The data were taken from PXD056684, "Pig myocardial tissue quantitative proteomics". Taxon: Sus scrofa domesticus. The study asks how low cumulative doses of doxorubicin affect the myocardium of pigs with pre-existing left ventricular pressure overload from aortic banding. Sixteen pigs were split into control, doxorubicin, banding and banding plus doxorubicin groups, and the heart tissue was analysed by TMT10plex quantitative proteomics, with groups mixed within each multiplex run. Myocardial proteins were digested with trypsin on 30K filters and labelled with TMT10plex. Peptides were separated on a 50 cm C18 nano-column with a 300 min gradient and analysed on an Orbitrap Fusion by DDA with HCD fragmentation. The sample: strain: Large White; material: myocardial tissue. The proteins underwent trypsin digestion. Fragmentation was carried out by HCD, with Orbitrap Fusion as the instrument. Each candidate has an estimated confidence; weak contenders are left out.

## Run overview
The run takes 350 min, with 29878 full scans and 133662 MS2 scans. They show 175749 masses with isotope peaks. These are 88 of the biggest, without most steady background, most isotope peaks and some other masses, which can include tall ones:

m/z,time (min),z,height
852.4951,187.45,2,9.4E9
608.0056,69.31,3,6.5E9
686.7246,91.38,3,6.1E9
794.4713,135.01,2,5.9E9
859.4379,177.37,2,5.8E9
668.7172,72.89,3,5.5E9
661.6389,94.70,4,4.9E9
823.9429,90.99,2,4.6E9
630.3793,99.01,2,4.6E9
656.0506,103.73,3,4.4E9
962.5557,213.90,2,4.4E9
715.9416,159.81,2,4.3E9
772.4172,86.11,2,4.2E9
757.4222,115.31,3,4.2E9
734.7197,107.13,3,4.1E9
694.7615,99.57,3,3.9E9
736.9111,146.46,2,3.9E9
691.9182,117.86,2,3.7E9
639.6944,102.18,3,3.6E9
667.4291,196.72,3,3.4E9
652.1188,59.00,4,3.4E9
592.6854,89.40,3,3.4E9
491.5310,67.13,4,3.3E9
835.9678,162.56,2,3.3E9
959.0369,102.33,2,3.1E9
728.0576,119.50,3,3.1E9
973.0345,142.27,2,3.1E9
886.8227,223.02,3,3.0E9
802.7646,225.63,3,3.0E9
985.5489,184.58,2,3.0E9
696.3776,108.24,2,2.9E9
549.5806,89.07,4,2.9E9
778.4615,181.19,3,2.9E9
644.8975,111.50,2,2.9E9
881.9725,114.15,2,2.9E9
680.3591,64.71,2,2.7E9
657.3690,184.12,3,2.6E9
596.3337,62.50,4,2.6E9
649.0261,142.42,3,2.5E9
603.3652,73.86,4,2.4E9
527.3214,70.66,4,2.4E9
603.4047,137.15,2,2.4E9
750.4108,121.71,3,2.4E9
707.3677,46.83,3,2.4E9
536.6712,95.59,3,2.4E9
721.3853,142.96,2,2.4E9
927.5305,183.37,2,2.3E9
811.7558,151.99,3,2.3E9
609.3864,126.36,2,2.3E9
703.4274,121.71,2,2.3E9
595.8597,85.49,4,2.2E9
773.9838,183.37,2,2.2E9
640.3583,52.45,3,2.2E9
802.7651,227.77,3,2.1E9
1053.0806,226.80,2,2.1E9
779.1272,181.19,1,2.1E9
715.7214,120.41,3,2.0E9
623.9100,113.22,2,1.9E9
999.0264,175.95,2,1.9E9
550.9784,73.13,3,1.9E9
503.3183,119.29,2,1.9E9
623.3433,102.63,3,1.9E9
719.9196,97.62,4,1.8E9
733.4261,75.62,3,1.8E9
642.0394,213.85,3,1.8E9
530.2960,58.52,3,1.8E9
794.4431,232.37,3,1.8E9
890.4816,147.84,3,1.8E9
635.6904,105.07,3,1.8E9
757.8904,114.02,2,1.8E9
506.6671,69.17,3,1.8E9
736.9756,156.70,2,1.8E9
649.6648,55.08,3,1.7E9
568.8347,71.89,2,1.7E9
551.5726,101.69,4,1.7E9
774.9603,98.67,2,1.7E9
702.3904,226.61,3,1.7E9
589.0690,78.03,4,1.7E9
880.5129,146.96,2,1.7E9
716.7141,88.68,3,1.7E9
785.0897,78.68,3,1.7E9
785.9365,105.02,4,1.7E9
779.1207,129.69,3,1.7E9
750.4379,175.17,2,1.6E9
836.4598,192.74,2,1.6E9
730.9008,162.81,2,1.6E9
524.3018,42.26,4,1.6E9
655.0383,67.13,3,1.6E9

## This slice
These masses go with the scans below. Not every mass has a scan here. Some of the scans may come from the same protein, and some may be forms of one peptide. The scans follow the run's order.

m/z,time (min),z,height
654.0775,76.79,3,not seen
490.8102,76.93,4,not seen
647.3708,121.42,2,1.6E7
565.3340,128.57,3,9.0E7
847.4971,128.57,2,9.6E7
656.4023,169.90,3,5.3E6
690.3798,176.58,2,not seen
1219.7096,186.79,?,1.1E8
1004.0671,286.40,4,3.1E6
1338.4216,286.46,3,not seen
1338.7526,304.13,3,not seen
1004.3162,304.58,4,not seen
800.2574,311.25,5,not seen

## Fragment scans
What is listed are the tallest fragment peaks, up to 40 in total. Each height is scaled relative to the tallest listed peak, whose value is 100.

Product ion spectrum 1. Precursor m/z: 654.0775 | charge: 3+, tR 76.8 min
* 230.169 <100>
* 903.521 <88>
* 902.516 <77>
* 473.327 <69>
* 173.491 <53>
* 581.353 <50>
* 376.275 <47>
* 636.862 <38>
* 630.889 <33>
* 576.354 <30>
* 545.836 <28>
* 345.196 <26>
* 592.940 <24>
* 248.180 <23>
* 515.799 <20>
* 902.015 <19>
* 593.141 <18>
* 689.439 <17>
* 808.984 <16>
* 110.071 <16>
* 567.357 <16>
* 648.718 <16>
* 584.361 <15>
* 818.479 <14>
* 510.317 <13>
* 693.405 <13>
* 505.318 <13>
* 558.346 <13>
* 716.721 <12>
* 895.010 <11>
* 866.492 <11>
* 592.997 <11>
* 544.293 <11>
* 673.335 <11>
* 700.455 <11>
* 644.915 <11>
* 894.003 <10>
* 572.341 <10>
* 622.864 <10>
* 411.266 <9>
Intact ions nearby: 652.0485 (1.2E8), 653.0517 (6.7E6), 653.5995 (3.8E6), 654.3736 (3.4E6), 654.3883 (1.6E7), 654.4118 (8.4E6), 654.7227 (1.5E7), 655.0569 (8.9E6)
Peptide candidates:
1. [+229.1629]-FK[+229.1629]SPTAAVVQPK[+229.1629] (prob. 99%)
Source protein: Solute carrier family 25 member 12 (SLC25A12, A0A8D1PGY1)
Peak annotations: 230.17 (intact tag), 376.28 (y1), 411.27 (b3++), 473.33 (y2), 510.32 (b5++), 545.84 (b6++), 581.35 (b7++), 584.36 (y3-NH3), 630.89 (b8++), 700.46 (y4)
Probable co-eluting peptide: [+229.1629]-DAQEK[+229.1629]LELAEK[+229.1629] (3+), giving 505.32 (y2), 544.29 (b3), 576.35 (y3), 673.34 (b4), 689.44 (y4), 818.48 (y5)

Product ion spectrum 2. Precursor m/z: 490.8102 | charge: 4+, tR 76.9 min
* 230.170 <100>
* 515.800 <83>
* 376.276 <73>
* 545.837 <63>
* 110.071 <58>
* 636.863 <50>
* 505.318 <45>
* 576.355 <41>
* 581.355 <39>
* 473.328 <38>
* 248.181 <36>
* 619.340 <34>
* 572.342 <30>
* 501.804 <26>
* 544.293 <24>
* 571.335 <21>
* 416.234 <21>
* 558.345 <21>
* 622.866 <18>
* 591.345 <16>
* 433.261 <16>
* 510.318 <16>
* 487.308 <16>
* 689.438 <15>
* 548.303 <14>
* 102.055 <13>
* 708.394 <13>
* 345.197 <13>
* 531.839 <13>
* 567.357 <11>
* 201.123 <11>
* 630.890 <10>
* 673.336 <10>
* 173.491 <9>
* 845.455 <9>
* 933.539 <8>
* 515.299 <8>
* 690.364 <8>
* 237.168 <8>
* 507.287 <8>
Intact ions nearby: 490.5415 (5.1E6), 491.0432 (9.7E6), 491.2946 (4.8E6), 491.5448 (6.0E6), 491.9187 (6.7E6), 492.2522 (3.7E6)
Same neutral mass as scan 1, at another charge and at about the same time. Recurring here: scan 1's b5++, b6++, b7++, b8++, y1 and y2.
Peptide candidates:
1. [+229.1629]-FK[+229.1629]SPTAAVVQPK[+229.1629] (prob. 99%)
Source protein: Solute carrier family 25 member 12 (SLC25A12, A0A8D1PGY1)
Peak annotations: 230.17 (intact tag), 237.17 (y2++), 376.28 (y1), 473.33 (y2), 501.80 (b5-NH3++), 510.32 (b5++), 545.84 (b6++), 581.36 (b7++), 630.89 (b8++)
Probable co-eluting peptide: [+229.1629]-DAQEK[+229.1629]LELAEK[+229.1629] (4+), giving 416.23 (b2), 505.32 (y2), 544.29 (b3), 576.36 (y3), 673.34 (b4), 689.44 (y4)

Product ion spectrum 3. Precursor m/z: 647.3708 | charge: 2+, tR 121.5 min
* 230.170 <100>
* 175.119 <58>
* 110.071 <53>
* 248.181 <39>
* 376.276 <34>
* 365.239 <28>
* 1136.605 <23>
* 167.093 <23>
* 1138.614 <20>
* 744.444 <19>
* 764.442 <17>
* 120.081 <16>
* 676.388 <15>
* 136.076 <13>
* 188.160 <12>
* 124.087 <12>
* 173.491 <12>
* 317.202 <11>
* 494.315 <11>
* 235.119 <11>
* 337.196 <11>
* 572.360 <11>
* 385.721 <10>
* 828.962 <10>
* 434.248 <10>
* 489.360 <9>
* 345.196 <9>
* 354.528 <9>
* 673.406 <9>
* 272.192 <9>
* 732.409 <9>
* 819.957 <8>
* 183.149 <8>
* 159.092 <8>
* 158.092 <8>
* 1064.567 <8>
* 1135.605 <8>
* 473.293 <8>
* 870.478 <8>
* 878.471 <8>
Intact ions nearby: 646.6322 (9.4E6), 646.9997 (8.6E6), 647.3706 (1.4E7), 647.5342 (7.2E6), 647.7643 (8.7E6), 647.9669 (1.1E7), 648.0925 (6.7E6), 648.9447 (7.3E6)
Peptide candidates:
1. [+229.1629]-SVGVTALFDR (prob. 99%)
Source protein: Serpin family D member 1 (SERPIND1, A0A8D0JJ69)
Peak annotations: 120.08 (immonium F), 158.09 (y1-NH3), 175.12 (y1), 230.17 (intact tag), 317.20 (b1), 473.29 (b3), 572.36 (b4), 673.41 (b5), 744.44 (b6), 878.47 (y8)

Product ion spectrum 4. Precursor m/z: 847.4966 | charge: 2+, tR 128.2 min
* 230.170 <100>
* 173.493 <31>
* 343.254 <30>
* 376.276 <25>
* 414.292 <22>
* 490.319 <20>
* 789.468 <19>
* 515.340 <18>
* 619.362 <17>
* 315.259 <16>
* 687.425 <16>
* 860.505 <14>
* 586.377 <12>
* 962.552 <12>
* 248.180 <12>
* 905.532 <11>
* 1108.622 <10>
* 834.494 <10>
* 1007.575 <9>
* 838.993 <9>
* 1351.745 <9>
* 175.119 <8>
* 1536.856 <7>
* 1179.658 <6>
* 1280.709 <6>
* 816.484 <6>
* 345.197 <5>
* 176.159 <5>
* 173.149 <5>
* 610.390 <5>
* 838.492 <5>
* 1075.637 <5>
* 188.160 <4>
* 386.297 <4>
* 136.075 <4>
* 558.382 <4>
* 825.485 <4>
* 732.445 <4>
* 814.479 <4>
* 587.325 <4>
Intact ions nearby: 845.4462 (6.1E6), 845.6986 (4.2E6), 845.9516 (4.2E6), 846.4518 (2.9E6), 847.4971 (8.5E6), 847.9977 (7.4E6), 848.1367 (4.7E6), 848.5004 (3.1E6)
Peptide candidates:
1. [+229.1629]-LATATFAGIENK[+229.1629] (prob. 99%)
Source protein: Solute carrier family 25 member 12 (SLC25A12, A0A8D1PGY1)
Peak annotations: 230.17 (intact tag), 315.26 (a1), 343.25 (b1), 376.28 (y1), 386.30 (a2), 414.29 (b2), 490.32 (y2), 515.34 (b3), 558.38 (a4), 586.38 (b4), 619.36 (y3), 687.43 (b5), 732.45 (y4), 789.47 (y5), 816.48 (b6-H2O), 834.49 (b6), 838.49 (precursor-H2O++), 838.99 (precursor-NH3++), 860.51 (y6), 905.53 (b7), 962.55 (b8), 1007.58 (y7), 1075.64 (b9), 1108.62 (y8), 1179.66 (y9), 1280.71 (y10), 1351.75 (y11)

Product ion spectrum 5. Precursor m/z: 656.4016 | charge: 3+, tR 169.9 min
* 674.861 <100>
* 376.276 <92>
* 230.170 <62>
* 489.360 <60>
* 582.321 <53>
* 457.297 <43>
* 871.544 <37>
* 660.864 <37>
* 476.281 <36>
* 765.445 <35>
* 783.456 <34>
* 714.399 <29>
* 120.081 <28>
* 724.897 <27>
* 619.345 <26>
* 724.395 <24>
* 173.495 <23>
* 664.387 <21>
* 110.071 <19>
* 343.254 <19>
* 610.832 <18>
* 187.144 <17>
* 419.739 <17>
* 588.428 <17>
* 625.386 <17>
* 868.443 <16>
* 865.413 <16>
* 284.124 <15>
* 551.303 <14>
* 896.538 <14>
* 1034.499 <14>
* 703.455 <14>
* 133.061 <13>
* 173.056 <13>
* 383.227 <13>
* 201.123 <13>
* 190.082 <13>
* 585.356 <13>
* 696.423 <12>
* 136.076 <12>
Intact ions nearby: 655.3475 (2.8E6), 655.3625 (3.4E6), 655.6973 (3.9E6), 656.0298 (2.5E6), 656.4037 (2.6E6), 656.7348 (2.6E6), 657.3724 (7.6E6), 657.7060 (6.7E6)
Peptide candidates:
1. [+229.1629]-AGVPAASLVTPADVIK[+229.1629] (prob. 99%)
Source protein: Solute carrier family 25 member 12 (SLC25A12, A0A8D1PGY1)
Peak annotations: 230.17 (intact tag), 284.12 (internal-PAD), 376.28 (y1), 457.30 (b3), 489.36 (y2), 588.43 (y3), 625.39 (b5), 696.42 (b6), 703.46 (y4), 765.45 (b7-H2O), 783.46 (b7), 871.54 (y6), 896.54 (b8)

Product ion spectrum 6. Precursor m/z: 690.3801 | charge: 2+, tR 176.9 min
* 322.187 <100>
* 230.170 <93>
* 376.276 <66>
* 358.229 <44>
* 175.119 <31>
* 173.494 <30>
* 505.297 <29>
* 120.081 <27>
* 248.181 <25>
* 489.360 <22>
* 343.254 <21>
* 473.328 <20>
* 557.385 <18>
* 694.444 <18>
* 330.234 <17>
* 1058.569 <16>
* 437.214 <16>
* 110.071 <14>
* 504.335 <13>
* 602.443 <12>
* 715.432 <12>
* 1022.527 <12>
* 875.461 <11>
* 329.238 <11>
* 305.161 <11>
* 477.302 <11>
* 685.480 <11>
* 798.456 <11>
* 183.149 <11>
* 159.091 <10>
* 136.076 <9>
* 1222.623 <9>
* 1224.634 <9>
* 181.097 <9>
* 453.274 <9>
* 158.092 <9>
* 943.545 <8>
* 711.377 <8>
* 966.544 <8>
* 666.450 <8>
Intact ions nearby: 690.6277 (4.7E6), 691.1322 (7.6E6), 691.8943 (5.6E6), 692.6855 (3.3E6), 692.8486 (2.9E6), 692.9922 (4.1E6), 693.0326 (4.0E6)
Peptide candidates:
1. [+229.1629]-QFPILDDFR (prob. 99%)
Source protein: Serpin family D member 1 (SERPIND1, A0A8D0JJ69)
Peak annotations: 120.08 (immonium F), 158.09 (y1-NH3), 175.12 (y1), 230.17 (intact tag), 305.16 (y2-NH3), 322.19 (y2), 330.23 (a1), 358.23 (b1), 437.21 (y3), 477.30 (a2), 505.30 (b2), 715.43 (b4), 875.46 (y7), 943.55 (b6), 1022.53 (y8), 1058.57 (b7)

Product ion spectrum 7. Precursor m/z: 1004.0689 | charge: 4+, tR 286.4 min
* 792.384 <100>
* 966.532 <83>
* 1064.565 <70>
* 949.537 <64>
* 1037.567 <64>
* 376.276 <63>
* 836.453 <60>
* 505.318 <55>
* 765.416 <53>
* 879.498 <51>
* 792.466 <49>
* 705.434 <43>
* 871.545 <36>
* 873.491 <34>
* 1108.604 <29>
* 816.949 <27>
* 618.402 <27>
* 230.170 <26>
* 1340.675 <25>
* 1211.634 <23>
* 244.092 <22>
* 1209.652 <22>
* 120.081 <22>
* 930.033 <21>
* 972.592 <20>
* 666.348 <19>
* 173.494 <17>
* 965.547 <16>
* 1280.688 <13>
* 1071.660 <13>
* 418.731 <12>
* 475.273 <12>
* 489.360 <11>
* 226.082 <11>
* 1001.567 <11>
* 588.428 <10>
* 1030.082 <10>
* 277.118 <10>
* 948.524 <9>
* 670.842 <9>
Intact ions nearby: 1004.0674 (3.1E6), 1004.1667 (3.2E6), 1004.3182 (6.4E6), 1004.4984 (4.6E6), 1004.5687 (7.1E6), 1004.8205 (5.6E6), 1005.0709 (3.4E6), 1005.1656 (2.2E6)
Against scan 5, the neutral mass is about 2046.06 Da heavier. Recurring here: scan 5's y1, y2, y3 and y6.
Peptide candidates:
1. [+229.1629]-LLLADENGHVGGLNLLAAGAM[+15.9949]AGVPAASLVTPADVIK[+229.1629] (prob. 90%)
Source protein: Solute carrier family 25 member 12 (SLC25A12, A0A8D1PGY1)
Peak annotations: 230.17 (intact tag), 376.28 (y1), 489.36 (y2), 588.43 (y3), 816.95 (b14++), 871.55 (y6), 873.49 (b15++), 930.03 (b16++), 965.55 (b17++), 972.59 (y7), 1071.66 (y8)

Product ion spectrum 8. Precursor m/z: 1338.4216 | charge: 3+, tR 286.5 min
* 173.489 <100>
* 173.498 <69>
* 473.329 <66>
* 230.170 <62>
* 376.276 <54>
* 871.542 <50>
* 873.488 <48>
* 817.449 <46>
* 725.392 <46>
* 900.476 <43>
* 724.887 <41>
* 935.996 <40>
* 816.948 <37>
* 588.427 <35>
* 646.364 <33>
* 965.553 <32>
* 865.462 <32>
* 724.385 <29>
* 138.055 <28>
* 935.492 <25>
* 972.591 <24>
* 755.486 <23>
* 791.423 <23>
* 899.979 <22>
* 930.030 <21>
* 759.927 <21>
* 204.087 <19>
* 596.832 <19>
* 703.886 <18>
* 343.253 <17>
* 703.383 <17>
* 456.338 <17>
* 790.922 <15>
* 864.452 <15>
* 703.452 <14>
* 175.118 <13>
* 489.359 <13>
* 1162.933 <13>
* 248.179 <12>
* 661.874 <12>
The same neutral mass as scan 7, at another charge and at about the same time. Recurring here: that scan's b15++, b16++, b17++, y1, y2, y3, y6 and y7.
Peptide candidates:
1. [+229.1629]-LLLADENGHVGGLNLLAAGAM[+15.9949]AGVPAASLVTPADVIK[+229.1629] (prob. 90%)
Source protein: Solute carrier family 25 member 12 (SLC25A12, A0A8D1PGY1)
Peak annotations: 230.17 (intact tag), 343.25 (b1), 376.28 (y1), 456.34 (b2), 489.36 (y2), 588.43 (y3), 596.83 (b9++), 646.36 (b10++), 703.38 (b12++), 703.45 (y4), 703.89 (b12++ iso1), 755.49 (b5), 759.93 (b13++), 816.95 (b14++), 817.45 (b14++ iso1), 871.54 (y6), 873.49 (b15++), 930.03 (b16++), 965.55 (b17++), 972.59 (y7)

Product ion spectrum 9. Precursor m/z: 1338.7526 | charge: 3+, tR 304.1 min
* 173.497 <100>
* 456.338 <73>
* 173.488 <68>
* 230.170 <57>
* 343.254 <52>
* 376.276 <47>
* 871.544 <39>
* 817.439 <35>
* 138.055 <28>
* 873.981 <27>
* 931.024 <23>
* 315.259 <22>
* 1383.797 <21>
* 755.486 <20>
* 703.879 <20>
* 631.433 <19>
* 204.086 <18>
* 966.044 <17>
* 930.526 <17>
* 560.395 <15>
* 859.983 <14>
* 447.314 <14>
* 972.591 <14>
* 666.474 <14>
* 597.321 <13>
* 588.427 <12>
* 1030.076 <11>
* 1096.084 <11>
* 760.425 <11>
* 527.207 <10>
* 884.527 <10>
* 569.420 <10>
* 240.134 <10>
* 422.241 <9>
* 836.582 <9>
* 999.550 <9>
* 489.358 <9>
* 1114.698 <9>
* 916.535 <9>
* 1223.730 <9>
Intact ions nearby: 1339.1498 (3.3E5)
Relative to scan 7, the neutral mass is about 0.99 Da heavier. Shared peaks include that scan's y1, y2, y3, y6 and y7. Moved by the same mass, divided by the ion's charge: that scan's b14++ to 817.44, b15++ to 873.98, b16++ to 930.53, b17++ to 966.04.
Peptide candidates:
1. [+229.1629]-LLLADEN[+0.9840]GHVGGLNLLAAGAM[+15.9949]AGVPAASLVTPADVIK[+229.1629] (prob. 75%)
2. [+229.1629]-LLLADEN[+0.9840]GHVGGLNLLAAGAMAGVP[+15.9949]AASLVTPADVIK[+229.1629] (prob. 20%)
Source protein: Solute carrier family 25 member 12 (SLC25A12, A0A8D1PGY1)
Peak annotations for the first candidate: 230.17 (intact tag), 240.13 (internal-PAA), 315.26 (a1), 343.25 (b1), 376.28 (y1), 456.34 (b2), 489.36 (y2), 569.42 (b3), 588.43 (y3), 597.32 (b9++), 703.88 (b12++), 755.49 (b5), 760.43 (b13++), 817.44 (b14++), 871.54 (y6), 873.98 (b15++), 884.53 (b6), 930.53 (b16++), 931.02 (b16++ iso1), 966.04 (b17++), 972.59 (y7), 999.55 (b7), 1030.08 (b19++)

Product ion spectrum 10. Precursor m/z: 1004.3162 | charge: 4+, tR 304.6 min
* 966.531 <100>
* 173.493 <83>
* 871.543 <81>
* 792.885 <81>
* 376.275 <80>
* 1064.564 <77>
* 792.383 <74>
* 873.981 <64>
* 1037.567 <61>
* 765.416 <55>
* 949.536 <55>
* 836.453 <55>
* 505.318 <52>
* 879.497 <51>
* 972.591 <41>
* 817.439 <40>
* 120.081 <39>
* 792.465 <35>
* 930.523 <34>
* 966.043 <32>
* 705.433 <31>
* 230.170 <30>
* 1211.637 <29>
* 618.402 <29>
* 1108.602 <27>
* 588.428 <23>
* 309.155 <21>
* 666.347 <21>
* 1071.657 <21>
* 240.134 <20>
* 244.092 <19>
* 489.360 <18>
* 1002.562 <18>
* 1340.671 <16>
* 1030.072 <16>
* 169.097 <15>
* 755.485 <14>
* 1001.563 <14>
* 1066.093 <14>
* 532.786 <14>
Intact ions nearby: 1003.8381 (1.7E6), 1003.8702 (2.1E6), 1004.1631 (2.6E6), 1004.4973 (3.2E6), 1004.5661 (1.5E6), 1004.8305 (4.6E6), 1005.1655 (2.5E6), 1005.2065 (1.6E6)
Against scan 7, this peptide measures about 0.99 Da heavier. Recurring here: scan 7's y1, y2, y3, y6, y7 and y8. Shifted by that mass, divided by the ion's charge: that scan's b14++ to 817.44, b15++ to 873.98, b16++ to 930.52, b17++ to 966.04.
Peptide candidates:
1. [+229.1629]-LLLADEN[+0.9840]GHVGGLNLLAAGAM[+15.9949]AGVPAASLVTPADVIK[+229.1629] (prob. 60%)
2. [+229.1629]-LLLADEN[+0.9840]GHVGGLNLLAAGAMAGVP[+15.9949]AASLVTPADVIK[+229.1629] (prob. 15%)
3. [+229.1629]-LLLADENGHVGGLN[+0.9840]LLAAGAM[+15.9949]AGVPAASLVTPADVIK[+229.1629] (prob. 10%)
Source protein: Solute carrier family 25 member 12 (SLC25A12, A0A8D1PGY1)
Peak annotations for the first candidate: 230.17 (intact tag), 240.13 (internal-PAA), 376.28 (y1), 489.36 (y2), 588.43 (y3), 755.49 (b5), 817.44 (b14++), 871.54 (y6), 873.98 (b15++), 930.52 (b16++), 966.04 (b17++), 972.59 (y7), 1001.56 (b18++), 1030.07 (b19++), 1071.66 (y8)

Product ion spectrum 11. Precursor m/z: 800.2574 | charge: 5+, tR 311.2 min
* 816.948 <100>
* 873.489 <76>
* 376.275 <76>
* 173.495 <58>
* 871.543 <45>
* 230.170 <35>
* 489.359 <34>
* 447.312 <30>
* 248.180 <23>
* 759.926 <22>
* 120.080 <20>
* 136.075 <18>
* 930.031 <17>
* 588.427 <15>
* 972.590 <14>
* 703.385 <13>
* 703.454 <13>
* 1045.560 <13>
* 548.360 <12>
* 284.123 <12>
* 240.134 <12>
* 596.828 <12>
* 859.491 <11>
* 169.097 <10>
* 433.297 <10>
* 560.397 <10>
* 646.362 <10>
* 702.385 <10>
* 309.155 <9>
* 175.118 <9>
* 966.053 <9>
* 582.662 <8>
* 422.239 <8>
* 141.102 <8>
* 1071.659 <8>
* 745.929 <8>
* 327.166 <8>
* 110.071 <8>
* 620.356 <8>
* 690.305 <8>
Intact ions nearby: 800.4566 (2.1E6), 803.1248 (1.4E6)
Against scan 8, this peptide measures about 15.99 Da lighter. Recurring here: scan 8's b15++, b16++, y1, y2, y3, y4, y6 and y7.
Peptide candidates:
1. [+229.1629]-LLLADENGHVGGLNLLAAGAMAGVPAASLVTPADVIK[+229.1629] (prob. 90%)
Source protein: Solute carrier family 25 member 12 (SLC25A12, A0A8D1PGY1)
Peak annotations: 110.07 (immonium H), 141.10 (internal-PA-CO), 169.10 (internal-PA), 230.17 (intact tag), 240.13 (internal-PAA), 284.12 (internal-PAD), 327.17 (internal-PAAS), 376.28 (y1), 489.36 (y2), 588.43 (y3), 596.83 (b9++), 646.36 (b10++), 703.39 (b12++), 703.45 (y4), 759.93 (b13++), 816.95 (b14++), 871.54 (y6), 873.49 (b15++), 930.03 (b16++), 972.59 (y7), 1071.66 (y8)

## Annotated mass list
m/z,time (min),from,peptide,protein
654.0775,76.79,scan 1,[+229.1629]-FK[+229.1629]SPTAAVVQPK[+229.1629],SLC25A12
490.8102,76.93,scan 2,[+229.1629]-FK[+229.1629]SPTAAVVQPK[+229.1629],SLC25A12
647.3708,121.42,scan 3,[+229.1629]-SVGVTALFDR,SERPIND1
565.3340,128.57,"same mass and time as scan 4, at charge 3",[+229.1629]-LATATFAGIENK[+229.1629],SLC25A12
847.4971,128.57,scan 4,[+229.1629]-LATATFAGIENK[+229.1629],SLC25A12
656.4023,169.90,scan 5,[+229.1629]-AGVPAASLVTPADVIK[+229.1629],SLC25A12
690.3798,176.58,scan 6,[+229.1629]-QFPILDDFR,SERPIND1
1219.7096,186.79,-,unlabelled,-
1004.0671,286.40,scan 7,[+229.1629]-LLLADENGHVGGLNLLAAGAM[+15.9949]AGVPAASLVTPADVIK[+229.1629],SLC25A12
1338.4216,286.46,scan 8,[+229.1629]-LLLADENGHVGGLNLLAAGAM[+15.9949]AGVPAASLVTPADVIK[+229.1629],SLC25A12
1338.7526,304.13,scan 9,[+229.1629]-LLLADEN[+0.9840]GHVGGLNLLAAGAM[+15.9949]AGVPAASLVTPADVIK[+229.1629] (site uncertain),SLC25A12
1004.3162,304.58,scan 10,[+229.1629]-LLLADEN[+0.9840]GHVGGLNLLAAGAM[+15.9949]AGVPAASLVTPADVIK[+229.1629] (site uncertain),SLC25A12
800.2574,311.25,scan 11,[+229.1629]-LLLADENGHVGGLNLLAAGAMAGVPAASLVTPADVIK[+229.1629],SLC25A12

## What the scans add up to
- Scans 1, 2, 4, 5, 7, 8, 9, 10 and 11: 4 peptides of Solute carrier family 25 member 12 (SLC25A12, A0A8D1PGY1). These scans cover residues 549-585, 683-694 and 702-713 of its 719 residues.
- Scans 3 and 6: 2 peptides of Serpin family D member 1 (SERPIND1, A0A8D0JJ69). These scans cover residues 247-255 and 429-438 of its 517 residues.